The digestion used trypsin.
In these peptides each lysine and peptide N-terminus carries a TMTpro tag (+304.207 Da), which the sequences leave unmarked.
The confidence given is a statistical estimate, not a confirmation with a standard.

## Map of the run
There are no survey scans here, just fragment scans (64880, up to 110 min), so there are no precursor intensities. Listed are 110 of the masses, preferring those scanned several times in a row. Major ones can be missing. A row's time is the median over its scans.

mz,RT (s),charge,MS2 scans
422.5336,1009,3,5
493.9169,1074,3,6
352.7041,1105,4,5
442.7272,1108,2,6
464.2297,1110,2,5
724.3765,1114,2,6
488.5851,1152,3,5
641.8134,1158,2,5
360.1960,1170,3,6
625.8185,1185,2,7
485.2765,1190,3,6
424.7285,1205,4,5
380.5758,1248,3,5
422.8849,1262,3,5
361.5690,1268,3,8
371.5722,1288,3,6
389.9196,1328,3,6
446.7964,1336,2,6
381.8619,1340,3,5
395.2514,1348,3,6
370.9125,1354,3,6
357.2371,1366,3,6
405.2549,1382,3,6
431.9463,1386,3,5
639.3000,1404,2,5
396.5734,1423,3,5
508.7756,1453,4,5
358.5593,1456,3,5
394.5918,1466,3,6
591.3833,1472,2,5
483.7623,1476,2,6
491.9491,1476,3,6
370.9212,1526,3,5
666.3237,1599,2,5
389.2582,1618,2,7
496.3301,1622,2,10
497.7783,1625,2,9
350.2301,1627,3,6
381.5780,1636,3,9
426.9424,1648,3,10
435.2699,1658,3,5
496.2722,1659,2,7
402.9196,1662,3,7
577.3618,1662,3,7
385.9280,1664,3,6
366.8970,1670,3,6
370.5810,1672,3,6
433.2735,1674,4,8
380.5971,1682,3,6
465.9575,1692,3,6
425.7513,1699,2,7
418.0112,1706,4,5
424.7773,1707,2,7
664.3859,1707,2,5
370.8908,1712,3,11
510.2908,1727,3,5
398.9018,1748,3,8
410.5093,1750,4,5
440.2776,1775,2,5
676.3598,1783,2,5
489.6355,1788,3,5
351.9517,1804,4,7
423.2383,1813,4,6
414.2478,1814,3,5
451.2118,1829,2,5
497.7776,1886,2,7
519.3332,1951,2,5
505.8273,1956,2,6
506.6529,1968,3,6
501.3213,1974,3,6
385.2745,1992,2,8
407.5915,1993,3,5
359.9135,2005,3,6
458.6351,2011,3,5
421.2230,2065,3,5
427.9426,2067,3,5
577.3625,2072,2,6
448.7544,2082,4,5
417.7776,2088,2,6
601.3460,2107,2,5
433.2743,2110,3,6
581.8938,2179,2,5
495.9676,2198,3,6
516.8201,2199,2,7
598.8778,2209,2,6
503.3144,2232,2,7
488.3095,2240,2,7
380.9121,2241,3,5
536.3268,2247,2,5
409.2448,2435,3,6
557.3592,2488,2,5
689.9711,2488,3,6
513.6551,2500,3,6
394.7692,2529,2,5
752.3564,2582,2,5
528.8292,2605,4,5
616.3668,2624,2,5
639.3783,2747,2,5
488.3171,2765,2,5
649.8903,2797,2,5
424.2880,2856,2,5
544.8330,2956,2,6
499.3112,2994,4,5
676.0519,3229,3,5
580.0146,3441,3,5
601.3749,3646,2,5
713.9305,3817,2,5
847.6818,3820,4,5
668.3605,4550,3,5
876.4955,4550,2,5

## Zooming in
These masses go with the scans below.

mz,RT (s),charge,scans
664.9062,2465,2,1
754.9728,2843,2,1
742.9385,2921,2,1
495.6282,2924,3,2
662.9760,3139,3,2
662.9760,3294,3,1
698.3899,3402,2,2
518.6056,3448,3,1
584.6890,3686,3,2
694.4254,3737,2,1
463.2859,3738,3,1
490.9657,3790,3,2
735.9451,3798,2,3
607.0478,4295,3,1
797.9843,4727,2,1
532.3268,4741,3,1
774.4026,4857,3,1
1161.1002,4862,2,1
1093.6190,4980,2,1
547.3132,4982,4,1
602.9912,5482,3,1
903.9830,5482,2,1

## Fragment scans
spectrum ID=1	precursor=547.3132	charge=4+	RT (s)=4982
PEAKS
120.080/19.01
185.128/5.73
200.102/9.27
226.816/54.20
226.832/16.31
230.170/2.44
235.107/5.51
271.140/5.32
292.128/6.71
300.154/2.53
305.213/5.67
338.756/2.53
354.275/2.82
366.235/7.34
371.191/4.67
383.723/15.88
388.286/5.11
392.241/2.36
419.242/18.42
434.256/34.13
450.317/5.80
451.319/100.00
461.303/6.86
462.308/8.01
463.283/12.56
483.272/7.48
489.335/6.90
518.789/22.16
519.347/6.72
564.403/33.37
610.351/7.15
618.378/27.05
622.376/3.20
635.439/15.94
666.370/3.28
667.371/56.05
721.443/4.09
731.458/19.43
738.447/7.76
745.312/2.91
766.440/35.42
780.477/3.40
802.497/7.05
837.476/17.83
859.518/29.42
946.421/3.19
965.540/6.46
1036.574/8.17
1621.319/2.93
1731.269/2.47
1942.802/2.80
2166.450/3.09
Assignment: GTFGVAQAIADSEAIK [confident]
Identified fragments: y1 (451.319), b4 (667.371), b5 (766.440), y2 (564.403), immonium F (120.080), b6 (837.476), y3 (635.439), b2 (463.283), internal AQ (200.102), b8 (1036.574), a5 (738.447), b3 (610.351), b7 (965.540), internal AI (185.128), tag ion (305.213), internal AQA (271.140), internal AIAD (371.191), y10-18(2+) (666.370), internal IAD (300.154)

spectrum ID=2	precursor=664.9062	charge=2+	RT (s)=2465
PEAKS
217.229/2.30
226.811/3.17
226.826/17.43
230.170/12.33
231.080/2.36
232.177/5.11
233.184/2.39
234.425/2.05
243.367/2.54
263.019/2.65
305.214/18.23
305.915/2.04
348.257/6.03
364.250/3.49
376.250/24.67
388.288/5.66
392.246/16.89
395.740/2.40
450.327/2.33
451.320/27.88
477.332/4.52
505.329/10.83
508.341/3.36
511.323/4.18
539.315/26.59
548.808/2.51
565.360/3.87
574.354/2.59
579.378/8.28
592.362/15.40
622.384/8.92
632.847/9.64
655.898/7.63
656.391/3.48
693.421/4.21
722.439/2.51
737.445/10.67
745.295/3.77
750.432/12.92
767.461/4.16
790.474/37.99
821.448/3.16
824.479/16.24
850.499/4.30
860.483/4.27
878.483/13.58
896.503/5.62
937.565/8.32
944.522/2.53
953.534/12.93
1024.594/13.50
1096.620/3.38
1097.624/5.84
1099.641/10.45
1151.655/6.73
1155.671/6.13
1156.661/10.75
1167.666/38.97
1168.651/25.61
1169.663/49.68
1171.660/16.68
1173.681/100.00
Assignment: SLSASQK [confident]
Identified fragments: y1 (451.320), tag ion (305.214), b1 (392.246), y5 (824.479), b3 (592.362), b6 (878.483), b5 (750.432), b2 (505.329), y4 (737.445), y6 (937.565), y2 (579.378), parent-18(2+) (655.898), a2 (477.332), a6 (850.499), b6-18 (860.483), a1 (364.250), parent-17(2+) (656.391), b3-18 (574.354), a5 (722.439)

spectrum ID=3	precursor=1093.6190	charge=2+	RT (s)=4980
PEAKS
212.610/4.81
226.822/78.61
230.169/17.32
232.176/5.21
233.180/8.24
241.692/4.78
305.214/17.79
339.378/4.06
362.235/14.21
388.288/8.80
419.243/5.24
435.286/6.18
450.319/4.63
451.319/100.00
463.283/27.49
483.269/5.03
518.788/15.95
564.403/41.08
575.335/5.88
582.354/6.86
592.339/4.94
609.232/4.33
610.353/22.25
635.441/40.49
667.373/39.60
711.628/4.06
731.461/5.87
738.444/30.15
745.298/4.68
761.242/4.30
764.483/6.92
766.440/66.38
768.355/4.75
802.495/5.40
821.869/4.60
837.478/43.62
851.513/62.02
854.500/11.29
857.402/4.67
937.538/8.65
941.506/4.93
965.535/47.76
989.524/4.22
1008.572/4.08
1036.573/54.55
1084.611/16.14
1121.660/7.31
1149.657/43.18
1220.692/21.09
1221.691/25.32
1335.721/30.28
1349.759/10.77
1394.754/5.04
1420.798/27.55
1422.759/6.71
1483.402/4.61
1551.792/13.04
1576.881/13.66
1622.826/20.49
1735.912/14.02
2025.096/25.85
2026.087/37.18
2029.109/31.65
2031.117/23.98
The same neutral mass as scan 1, in a different charge state and at about the same time. Shared peaks include scan 1's b4, b5, b6, b7, b8, y1, y2 and y3.
Assignment: GTFGVAQAIADSEAIK [confident]
Identified fragments: y1 (451.319), b5 (766.440), y5 (851.513), b8 (1036.573), b7 (965.535), b6 (837.478), b9 (1149.657), y2 (564.403), y3 (635.441), b4 (667.373), b11 (1335.721), a5 (738.444), y11 (1420.798), b2 (463.283), y9 (1221.691), b3 (610.353), b10 (1220.692), b14 (1622.826), tag ion (305.214), parent-18(2+) (1084.611), b1 (362.235), b15 (1735.912), y13 (1576.881), b13 (1551.792), y10 (1349.759), a7 (937.538), a9 (1121.660), y4 (764.483), a3 (582.354), b12 (1422.759), a2 (435.286), a12 (1394.754), b3-18 (592.339), a8 (1008.572)

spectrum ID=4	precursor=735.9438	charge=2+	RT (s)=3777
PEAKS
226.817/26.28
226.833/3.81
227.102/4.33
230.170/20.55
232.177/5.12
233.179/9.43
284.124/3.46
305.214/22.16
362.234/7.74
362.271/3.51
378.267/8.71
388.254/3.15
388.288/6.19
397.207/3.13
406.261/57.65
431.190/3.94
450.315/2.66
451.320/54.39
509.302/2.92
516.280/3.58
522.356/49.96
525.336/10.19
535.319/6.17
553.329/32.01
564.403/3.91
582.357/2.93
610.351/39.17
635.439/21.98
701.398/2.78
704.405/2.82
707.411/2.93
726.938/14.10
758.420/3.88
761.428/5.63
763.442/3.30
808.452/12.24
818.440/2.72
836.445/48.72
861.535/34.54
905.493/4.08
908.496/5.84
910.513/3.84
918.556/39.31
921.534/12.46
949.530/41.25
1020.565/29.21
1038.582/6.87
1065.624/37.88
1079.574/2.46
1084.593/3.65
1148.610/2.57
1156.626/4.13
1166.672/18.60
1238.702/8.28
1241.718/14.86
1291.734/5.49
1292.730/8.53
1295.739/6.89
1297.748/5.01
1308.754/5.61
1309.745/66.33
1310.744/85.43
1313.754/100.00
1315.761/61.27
Assignment: TFGPEIAK [confident]
Identified fragments: b1 (406.261), y1 (451.320), y2 (522.356), b5 (836.445), b6 (949.530), y6 (918.556), b3 (610.351), y7 (1065.624), y5 (861.535), b2 (553.329), b7 (1020.565), tag ion (305.214), y3 (635.439), parent-18(2+) (726.938), a6 (921.534), a5 (808.452), a2 (525.336), a1 (378.267), b2-18 (535.319), internal PE (227.102), internal FGPE (431.190), internal GPE (284.124), internal GPEI (397.207), a3 (582.357), b5-18 (818.440)

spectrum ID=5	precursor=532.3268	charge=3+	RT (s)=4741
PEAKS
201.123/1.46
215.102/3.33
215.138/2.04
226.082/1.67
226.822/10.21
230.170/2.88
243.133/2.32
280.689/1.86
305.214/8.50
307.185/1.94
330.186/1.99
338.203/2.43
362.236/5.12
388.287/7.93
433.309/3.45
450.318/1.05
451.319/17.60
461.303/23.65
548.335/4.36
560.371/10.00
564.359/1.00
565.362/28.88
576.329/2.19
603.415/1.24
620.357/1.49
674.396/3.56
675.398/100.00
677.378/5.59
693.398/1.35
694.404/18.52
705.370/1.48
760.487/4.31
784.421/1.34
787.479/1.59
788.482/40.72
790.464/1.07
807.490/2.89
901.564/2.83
Assignment: GVVDLLENK [confident]
Identified fragments: b4 (675.398), b5 (788.482), y2 (565.362), b2 (461.303), y3 (694.404), y1 (451.319), b3 (560.371), tag ion (305.214), y3-17 (677.378), b1 (362.236), y2-17 (548.335), a5 (760.487), a2 (433.309), internal VD (215.102), y4 (807.490), b6 (901.564), internal LE (243.133), internal LE-28 (215.138), y4-17 (790.464)

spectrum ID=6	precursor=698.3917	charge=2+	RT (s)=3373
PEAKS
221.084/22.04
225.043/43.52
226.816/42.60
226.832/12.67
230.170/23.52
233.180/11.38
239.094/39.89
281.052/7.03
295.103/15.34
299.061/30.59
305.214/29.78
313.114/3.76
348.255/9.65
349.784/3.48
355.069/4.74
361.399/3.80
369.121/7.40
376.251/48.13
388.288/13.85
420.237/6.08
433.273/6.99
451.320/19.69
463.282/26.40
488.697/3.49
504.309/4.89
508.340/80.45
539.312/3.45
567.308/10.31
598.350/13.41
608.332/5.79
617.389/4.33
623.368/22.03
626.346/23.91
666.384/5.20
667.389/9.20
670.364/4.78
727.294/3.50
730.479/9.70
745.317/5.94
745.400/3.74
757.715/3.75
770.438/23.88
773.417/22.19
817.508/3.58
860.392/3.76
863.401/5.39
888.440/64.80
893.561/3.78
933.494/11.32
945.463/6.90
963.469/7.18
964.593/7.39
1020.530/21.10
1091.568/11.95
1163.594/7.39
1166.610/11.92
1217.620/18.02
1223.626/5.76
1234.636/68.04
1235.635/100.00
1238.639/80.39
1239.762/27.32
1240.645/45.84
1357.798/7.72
Assignment: not identified

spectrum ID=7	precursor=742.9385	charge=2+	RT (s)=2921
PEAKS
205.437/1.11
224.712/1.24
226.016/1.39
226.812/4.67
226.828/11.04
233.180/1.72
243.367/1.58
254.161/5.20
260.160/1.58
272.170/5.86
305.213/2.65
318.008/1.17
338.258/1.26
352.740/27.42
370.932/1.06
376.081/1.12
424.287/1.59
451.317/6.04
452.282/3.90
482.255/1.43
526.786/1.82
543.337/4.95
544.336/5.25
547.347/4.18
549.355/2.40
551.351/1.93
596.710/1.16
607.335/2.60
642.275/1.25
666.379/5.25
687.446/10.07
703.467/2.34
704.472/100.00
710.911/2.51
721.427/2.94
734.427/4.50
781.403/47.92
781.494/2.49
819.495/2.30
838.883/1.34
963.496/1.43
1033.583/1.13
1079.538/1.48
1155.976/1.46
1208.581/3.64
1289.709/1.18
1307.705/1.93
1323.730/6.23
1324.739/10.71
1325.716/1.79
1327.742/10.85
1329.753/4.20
Assignment: FVDDPRK [confident]
Identified fragments: y3 (704.472), b4 (781.403), y3-17 (687.446), y1 (451.317), b3 (666.379), internal PR (254.161), parent-17(2+) (734.427), b1 (452.282), tag ion (305.213), y4 (819.495), b2 (551.351), a1 (424.287), y6 (1033.583)

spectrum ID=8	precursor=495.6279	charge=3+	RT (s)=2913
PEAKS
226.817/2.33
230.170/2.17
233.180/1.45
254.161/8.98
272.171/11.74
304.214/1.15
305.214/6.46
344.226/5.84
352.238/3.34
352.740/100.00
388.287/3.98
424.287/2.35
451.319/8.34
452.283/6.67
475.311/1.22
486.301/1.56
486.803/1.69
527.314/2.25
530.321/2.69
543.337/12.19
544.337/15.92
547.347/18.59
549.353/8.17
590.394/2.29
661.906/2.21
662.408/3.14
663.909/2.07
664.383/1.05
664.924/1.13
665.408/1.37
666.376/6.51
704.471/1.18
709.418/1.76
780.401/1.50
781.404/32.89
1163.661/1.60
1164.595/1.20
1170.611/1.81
The same neutral mass as scan 7, in a different charge state and at about the same time. Shared peaks include scan 7's b1, b3, b4, y1 and y3.
Assignment: FVDDPRK [confident]
Identified fragments: y3(2+) (352.740), b4 (781.404), internal PR (254.161), y1 (451.319), b1 (452.283), b3 (666.376), tag ion (305.214), y3-17(2+) (344.226), a1 (424.287), y2-17 (590.394), y3 (704.471), y2(2+) (304.214)

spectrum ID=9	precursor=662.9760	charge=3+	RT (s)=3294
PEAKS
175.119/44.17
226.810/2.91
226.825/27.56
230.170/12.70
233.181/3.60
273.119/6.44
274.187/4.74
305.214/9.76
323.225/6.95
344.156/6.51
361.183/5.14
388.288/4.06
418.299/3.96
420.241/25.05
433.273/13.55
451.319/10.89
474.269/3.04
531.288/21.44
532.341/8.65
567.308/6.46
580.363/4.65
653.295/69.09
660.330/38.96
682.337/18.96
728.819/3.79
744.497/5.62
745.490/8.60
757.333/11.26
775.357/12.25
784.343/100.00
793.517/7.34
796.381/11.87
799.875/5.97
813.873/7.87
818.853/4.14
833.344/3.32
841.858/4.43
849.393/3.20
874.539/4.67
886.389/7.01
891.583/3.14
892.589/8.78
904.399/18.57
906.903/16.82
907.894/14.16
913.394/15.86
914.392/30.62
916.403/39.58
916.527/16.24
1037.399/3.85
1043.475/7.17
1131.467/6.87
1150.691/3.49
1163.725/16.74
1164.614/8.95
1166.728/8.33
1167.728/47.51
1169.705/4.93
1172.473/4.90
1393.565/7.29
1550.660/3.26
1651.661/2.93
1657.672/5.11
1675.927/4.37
Assignment: N[Deamidated]FDNMREDEGLADR [confident]
Identified fragments: y13(2+) (784.343), y11(2+) (653.295), y1 (175.119), y6 (660.330), b1 (420.241), y5 (531.288), b3 (682.337), y8 (904.399), b13(2+) (906.903), y7 (775.357), b4 (796.381), b10(2+) (757.333), tag ion (305.214), b11(2+) (813.873), y9-17 (1043.475), y8-18 (886.389), y3-17 (344.156), b2 (567.308), y2-17 (273.119), y3 (361.183), b9(2+) (728.819), y13-17 (1550.660), b12(2+) (849.393), y4 (474.269)

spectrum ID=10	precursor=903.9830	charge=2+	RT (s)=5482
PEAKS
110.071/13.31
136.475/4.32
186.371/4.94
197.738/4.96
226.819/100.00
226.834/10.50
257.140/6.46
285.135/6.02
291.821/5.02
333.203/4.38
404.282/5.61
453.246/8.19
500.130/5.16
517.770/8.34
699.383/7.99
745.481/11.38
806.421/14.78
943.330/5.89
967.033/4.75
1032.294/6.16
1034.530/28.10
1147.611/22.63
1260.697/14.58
Assignment: VTADDVELIHFPF [confident]
Identified fragments: b7 (1034.530), b8 (1147.611), b5 (806.421), b9 (1260.697), immonium H (110.071), b10(2+) (699.383), b1 (404.282)

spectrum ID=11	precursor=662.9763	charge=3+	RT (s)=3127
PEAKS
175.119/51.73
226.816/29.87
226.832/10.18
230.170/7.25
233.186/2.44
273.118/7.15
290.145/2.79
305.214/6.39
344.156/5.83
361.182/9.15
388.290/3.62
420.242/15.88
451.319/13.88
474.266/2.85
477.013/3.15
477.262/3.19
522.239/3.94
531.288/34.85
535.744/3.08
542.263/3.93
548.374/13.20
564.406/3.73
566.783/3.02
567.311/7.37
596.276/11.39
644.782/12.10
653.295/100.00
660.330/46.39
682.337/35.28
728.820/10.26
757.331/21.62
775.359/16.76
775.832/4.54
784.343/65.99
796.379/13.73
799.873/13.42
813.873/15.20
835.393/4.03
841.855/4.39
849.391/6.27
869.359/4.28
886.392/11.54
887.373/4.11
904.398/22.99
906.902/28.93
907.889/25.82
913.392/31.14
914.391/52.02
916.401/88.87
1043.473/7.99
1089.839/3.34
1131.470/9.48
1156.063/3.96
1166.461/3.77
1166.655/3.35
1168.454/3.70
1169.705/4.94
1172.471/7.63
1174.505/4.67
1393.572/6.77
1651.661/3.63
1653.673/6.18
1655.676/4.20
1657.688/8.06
The same precursor as scan 9, but 3 min earlier. The peaks in common include scan 9's y3, y4, y5, y6, y7, y8, y11(2+) and y13(2+).
Assignment: N[Deamidated]FDNMREDEGLADR [confident]
Identified fragments: y11(2+) (653.295), y13(2+) (784.343), y1 (175.119), y6 (660.330), b3 (682.337), y5 (531.288), b13(2+) (906.902), y8 (904.398), b10(2+) (757.331), y7 (775.359), b1 (420.242), b11(2+) (813.873), b4 (796.379), y11-17(2+) (644.782), y8-18 (886.392), y10(2+) (596.276), b9(2+) (728.820), y3 (361.182), y9-17 (1043.473), b2 (567.311), y2-17 (273.118), tag ion (305.214), b12(2+) (849.391), y3-17 (344.156), y10-17 (1174.505), y13-17(2+) (775.832), y8-17 (887.373), y9-17(2+) (522.239), b6(2+) (542.263), y4 (474.266), y2 (290.145)

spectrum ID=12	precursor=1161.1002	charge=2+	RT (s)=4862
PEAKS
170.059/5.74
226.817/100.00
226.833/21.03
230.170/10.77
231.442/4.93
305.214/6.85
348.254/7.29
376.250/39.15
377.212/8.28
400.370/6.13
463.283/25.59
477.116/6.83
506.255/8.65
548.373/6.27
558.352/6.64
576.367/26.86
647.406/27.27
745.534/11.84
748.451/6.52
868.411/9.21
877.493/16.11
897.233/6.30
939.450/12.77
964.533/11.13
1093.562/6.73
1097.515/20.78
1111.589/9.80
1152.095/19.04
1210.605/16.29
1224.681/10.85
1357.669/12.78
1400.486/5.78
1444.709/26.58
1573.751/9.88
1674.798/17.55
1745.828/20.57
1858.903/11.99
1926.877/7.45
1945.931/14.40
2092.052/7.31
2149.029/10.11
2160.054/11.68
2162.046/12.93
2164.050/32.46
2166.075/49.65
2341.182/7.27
Assignment: ASLATESFISAASFQETTR [confident]
Identified fragments: b1 (376.250), b4 (647.406), b3 (576.367), y13 (1444.709), b2 (463.283), y10 (1097.515), y16 (1745.828), parent-18(2+) (1152.095), y15 (1674.798), y11 (1210.605), b6 (877.493), y18 (1945.931), y12 (1357.669), y8 (939.450), y17 (1858.903), b7 (964.533), b9 (1224.681), y14 (1573.751), b8 (1111.589), y7 (868.411), y4 (506.255), y3 (377.212), a1 (348.254), tag ion (305.214), b3-18 (558.352), b5 (748.451), a3 (548.373)

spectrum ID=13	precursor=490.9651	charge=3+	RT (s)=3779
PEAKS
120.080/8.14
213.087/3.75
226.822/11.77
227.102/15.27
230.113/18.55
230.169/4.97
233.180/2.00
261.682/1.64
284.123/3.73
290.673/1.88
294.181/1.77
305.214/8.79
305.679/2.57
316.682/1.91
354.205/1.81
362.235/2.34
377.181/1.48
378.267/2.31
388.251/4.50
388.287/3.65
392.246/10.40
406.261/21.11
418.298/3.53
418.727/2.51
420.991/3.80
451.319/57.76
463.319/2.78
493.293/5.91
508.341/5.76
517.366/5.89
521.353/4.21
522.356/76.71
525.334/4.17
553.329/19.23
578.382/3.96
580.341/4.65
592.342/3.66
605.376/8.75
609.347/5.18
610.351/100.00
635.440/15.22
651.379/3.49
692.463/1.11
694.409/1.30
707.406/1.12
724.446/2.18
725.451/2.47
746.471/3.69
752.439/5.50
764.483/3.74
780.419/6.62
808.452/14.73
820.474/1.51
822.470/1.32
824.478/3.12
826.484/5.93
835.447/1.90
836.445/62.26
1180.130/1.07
Same neutral mass as scan 4, in a different charge state and at about the same time. Recurring here: scan 4's b1, b2, b3, b5, y1, y2 and y3.
Assignment: TFGPEIAK [confident]
Identified fragments: b3 (610.351), y2 (522.356), b5 (836.445), y1 (451.319), b1 (406.261), b2 (553.329), internal PE (227.102), y3 (635.440), a5 (808.452), tag ion (305.214), immonium F (120.080), a2 (525.334), y4 (764.483), internal GPE (284.123), y4-18 (746.471), b3-18 (592.342), a1 (378.267), y2(2+) (261.682), b4 (707.406)

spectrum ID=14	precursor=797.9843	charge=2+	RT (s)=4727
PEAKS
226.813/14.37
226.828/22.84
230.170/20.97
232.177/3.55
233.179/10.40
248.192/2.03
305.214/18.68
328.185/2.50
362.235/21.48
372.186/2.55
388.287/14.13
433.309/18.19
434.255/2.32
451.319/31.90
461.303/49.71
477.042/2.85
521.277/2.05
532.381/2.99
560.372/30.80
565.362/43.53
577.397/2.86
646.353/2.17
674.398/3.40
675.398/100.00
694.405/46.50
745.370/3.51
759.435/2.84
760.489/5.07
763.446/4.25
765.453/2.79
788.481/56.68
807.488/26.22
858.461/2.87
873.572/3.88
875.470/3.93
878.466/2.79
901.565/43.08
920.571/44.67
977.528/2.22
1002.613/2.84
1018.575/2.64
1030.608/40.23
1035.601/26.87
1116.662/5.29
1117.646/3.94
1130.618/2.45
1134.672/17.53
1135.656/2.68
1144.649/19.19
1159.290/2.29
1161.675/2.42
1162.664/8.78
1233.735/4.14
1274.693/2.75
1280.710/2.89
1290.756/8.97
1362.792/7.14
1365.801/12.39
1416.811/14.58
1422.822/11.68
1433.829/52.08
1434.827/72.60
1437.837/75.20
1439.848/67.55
Same neutral mass as scan 5, at another charge and at about the same time. Recurring here: that scan's b3, b4, b5, b6, y1, y2, y3 and y4.
Assignment: GVVDLLENK [confident]
Identified fragments: b4 (675.398), b5 (788.481), b2 (461.303), y3 (694.405), y5 (920.571), y2 (565.362), b6 (901.565), b7 (1030.608), y1 (451.319), b3 (560.372), y6 (1035.601), y4 (807.488), b1 (362.235), b8 (1144.649), tag ion (305.214), a2 (433.309), y7 (1134.672), y7-18 (1116.662), a5 (760.489), y8 (1233.735), y7-17 (1117.646), a6 (873.572), a3 (532.381), a7 (1002.613), y6-17 (1018.575), internal VDL (328.185)

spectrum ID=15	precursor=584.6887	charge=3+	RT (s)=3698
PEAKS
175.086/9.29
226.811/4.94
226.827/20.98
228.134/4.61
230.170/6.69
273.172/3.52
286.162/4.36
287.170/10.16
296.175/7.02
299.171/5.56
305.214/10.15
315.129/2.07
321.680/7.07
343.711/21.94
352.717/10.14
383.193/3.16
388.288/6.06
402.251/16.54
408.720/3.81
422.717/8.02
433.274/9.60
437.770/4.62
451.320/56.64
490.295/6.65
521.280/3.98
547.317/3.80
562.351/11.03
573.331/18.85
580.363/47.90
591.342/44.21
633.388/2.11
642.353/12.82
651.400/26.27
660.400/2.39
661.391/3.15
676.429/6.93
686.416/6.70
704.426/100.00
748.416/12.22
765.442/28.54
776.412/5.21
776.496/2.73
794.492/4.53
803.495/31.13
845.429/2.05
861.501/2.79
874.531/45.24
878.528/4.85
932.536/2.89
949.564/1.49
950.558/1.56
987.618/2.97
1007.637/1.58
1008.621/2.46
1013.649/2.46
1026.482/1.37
Assignment: QGTLVAINAEK [confident]
Identified fragments: b4 (704.426), y1 (451.320), y2 (580.363), b6 (874.531), b3 (591.342), b5 (803.495), y4 (765.442), y3 (651.400), b3-18 (573.331), y4-17 (748.416), y2-18 (562.351), tag ion (305.214), b1 (433.274), a4 (676.429), b4-18 (686.416), b2 (490.295), internal AIN (299.171), y5 (878.528), internal IN (228.134), b7 (987.618), y6-17 (932.536), y5-17 (861.501), y10(2+) (660.400), y3-18 (633.388), internal NAE (315.129), y6 (949.564)

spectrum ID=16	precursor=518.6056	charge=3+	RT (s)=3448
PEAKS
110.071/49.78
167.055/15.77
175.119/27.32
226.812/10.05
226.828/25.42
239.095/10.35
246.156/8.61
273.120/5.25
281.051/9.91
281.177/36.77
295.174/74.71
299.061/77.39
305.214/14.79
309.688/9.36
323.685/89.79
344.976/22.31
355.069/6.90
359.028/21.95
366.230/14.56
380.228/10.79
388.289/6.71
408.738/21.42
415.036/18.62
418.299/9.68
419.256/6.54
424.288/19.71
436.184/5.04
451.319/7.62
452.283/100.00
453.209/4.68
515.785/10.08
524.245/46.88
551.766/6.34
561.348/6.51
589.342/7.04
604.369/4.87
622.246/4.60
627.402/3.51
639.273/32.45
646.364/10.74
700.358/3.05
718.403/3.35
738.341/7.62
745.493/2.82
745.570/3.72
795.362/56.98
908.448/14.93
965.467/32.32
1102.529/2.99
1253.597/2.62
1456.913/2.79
Assignment: FHGLGVDAYDR [confident]
Identified fragments: b1 (452.283), b3(2+) (323.685), b2(2+) (295.174), y7 (795.362), immonium H (110.071), y4 (524.245), y5 (639.273), y9 (965.467), y1 (175.119), b5(2+) (408.738), a1 (424.288), y8 (908.448), tag ion (305.214), b4(2+) (380.228), b3 (646.364), b7(2+) (515.785), y6 (738.341), b2 (589.342), a2 (561.348), y10(2+) (551.766), y2-17 (273.120), y3-17 (436.184), y3 (453.209), y5-17 (622.246), y10 (1102.529)

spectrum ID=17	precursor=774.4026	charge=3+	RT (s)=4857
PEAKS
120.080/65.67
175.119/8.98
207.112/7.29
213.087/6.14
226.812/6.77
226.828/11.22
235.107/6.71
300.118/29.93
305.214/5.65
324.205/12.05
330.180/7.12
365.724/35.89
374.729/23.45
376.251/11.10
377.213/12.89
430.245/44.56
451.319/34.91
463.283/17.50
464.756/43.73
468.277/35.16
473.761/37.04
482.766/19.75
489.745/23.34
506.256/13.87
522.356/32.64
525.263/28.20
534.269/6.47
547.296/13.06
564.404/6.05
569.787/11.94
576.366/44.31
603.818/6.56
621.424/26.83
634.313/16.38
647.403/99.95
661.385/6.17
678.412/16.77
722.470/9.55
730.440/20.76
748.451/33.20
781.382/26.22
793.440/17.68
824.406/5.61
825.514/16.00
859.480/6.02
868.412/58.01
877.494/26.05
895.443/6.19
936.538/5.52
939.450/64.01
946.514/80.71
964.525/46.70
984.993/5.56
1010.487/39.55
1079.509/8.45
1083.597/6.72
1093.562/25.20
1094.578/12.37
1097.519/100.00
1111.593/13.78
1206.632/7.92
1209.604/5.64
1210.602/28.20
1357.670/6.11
The same neutral mass as scan 12, at another charge and at about the same time. The peaks in common include scan 12's b8, y3, y4, y7, y8, y10, y11 and y12.
Assignment: ASLATESFISAASFQETTR [confident]
Identified fragments: y10 (1097.519), b4 (647.403), b7-18 (946.514), immonium F (120.080), y8 (939.450), y7 (868.412), b7 (964.525), b3 (576.366), y9 (1010.487), b5 (748.451), y11 (1210.602), y6 (781.382), b6 (877.494), b5-18 (730.440), b2 (463.283), y5 (634.313), y4 (506.256), b8 (1111.593), y3 (377.213), b1 (376.251), y1 (175.119), y10-18 (1079.509), internal SF-28 (207.112), a8 (1083.597), internal SF (235.107), y12 (1357.670), b6-18 (859.480), tag ion (305.214)
Probable co-eluting peptide: FEDQATAAAMLM[Oxidation]TGIK [z=3] - y1 (451.319), y2 (564.404), y3 (621.424), y4 (722.470), b4 (824.406), b5 (895.443), b9 (1209.604)

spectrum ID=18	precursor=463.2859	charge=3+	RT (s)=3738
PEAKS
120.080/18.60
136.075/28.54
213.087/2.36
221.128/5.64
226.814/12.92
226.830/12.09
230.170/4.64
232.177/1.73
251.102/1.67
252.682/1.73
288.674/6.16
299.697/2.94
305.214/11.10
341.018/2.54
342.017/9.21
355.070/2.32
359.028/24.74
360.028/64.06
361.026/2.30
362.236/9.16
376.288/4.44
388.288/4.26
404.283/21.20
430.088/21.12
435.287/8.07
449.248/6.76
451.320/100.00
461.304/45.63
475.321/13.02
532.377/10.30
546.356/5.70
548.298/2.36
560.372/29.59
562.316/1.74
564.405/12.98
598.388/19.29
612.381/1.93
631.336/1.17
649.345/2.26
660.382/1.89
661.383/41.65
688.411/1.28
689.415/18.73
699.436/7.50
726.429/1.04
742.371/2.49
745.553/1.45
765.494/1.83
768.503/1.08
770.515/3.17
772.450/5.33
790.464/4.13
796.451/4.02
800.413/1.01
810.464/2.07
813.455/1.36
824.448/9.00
Assignment: VGVETFK [confident]
Identified fragments: y1 (451.320), b2 (461.304), b3 (560.372), b1 (404.283), y2 (598.388), b4 (689.415), immonium F (120.080), tag ion (305.214), a3 (532.377), y3 (699.436), b5-18 (772.450), a1 (376.288), b5 (790.464), y2(2+) (299.697), y4-18 (810.464)

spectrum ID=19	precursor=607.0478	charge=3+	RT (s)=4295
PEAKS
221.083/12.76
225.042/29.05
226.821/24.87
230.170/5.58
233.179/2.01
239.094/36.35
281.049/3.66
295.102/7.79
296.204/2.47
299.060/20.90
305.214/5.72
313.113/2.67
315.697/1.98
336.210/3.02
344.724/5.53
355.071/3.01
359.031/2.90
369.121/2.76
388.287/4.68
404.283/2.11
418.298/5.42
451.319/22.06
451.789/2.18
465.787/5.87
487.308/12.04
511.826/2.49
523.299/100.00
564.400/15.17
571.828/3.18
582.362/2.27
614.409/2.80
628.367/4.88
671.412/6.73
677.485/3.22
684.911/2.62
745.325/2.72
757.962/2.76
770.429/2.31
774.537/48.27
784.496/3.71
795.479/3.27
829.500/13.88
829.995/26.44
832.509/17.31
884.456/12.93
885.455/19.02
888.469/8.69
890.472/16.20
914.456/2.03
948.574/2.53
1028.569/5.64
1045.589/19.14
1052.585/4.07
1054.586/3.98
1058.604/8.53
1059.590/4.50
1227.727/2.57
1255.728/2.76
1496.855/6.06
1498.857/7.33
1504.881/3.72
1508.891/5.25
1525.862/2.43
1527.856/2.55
Assignment: LNRIEDPLLK [confident]
Identified fragments: b6(2+) (523.299), y4 (774.537), y1 (451.319), b6 (1045.589), y2 (564.400), b3-17 (671.412), b5(2+) (465.787), tag ion (305.214), b6-17 (1028.569), b3(2+) (344.724), b1 (418.298), b8(2+) (628.367), b4-17 (784.496), y3 (677.485), b7(2+) (571.828), b3-17(2+) (336.210), b8 (1255.728), b9(2+) (684.911), a8 (1227.727)

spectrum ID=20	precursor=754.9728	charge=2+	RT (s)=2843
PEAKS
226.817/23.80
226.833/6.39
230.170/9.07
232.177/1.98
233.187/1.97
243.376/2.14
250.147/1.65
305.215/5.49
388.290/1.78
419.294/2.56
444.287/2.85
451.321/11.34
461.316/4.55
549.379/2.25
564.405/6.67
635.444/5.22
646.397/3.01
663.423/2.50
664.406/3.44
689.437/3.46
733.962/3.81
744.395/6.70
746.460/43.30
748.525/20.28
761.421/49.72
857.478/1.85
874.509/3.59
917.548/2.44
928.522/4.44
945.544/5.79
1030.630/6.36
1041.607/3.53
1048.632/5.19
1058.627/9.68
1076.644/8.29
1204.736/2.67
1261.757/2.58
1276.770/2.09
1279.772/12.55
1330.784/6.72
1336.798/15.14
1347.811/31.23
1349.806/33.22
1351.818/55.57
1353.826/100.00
Assignment: RANDIALK [confident]
Identified fragments: b4 (761.421), parent-17(2+) (746.460), y4 (748.525), y1 (451.321), b7 (1058.627), b4-17 (744.395), y2 (564.405), y7-18 (1030.630), b6 (945.544), tag ion (305.215), y3 (635.444), y7 (1048.632), b1 (461.316), b6-17 (928.522), b5 (874.509), b7-17 (1041.607), b3 (646.397), a6 (917.548), b5-17 (857.478)

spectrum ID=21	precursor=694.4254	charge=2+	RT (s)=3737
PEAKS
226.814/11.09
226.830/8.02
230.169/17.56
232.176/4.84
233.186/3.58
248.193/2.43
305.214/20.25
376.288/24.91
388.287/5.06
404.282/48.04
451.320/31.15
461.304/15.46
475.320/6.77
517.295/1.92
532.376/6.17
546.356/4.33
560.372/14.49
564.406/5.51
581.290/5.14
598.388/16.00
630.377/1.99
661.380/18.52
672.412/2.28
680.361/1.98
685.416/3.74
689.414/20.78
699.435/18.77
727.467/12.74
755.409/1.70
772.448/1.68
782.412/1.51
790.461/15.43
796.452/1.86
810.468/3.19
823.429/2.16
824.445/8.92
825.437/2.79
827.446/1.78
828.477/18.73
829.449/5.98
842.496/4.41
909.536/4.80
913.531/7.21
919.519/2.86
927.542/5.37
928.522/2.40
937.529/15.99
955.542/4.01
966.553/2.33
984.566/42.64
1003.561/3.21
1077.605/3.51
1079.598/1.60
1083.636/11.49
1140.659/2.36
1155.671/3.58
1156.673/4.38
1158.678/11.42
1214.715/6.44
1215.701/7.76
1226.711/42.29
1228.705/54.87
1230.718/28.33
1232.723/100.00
Same neutral mass as scan 18, at another charge and at about the same time. Recurring here: scan 18's b1, b2, b3, b4, b5, y1, y2 and y3.
Assignment: VGVETFK [confident]
Identified fragments: b1 (404.282), y6 (984.566), y1 (451.320), a1 (376.288), b4 (689.414), tag ion (305.214), y3 (699.435), y4 (828.477), y2 (598.388), b6 (937.529), b2 (461.304), b5 (790.461), b3 (560.372), a3 (532.376), y5 (927.542), y5-18 (909.536), parent-18(2+) (685.416), y4-18 (810.468), b6-18 (919.519), y6-18 (966.553), b5-18 (772.448)

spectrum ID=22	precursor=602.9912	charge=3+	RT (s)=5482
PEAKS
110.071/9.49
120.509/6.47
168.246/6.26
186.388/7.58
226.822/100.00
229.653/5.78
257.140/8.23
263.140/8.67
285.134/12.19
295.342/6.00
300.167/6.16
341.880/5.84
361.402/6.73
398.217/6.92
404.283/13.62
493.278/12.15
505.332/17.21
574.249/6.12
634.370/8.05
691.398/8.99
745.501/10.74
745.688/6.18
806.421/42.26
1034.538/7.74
The same neutral mass as scan 10, in a different charge state and at about the same time. Shared peaks include that scan's b1, b5 and b7.
Assignment: VTADDVELIHFPF [confident]
Identified fragments: b5 (806.421), b2 (505.332), b1 (404.283), internal ELIH (493.278), immonium H (110.071), b4 (691.398), y2 (263.140), b7 (1034.538), internal IHF (398.217)

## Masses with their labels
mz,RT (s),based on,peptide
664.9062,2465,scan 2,SLSASQK
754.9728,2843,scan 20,RANDIALK
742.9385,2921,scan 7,FVDDPRK
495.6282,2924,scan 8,FVDDPRK
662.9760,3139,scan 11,N[Deamidated]FDNMREDEGLADR
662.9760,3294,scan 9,N[Deamidated]FDNMREDEGLADR
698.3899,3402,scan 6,not assigned
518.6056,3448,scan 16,FHGLGVDAYDR
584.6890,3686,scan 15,QGTLVAINAEK
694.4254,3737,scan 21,VGVETFK
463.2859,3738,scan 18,VGVETFK
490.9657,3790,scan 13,TFGPEIAK
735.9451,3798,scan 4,TFGPEIAK
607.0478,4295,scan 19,LNRIEDPLLK
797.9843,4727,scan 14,GVVDLLENK
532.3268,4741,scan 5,GVVDLLENK
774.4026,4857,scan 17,ASLATESFISAASFQETTR
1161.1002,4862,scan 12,ASLATESFISAASFQETTR
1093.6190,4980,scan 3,GTFGVAQAIADSEAIK
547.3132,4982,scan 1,GTFGVAQAIADSEAIK
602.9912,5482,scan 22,VTADDVELIHFPF
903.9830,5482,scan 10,VTADDVELIHFPF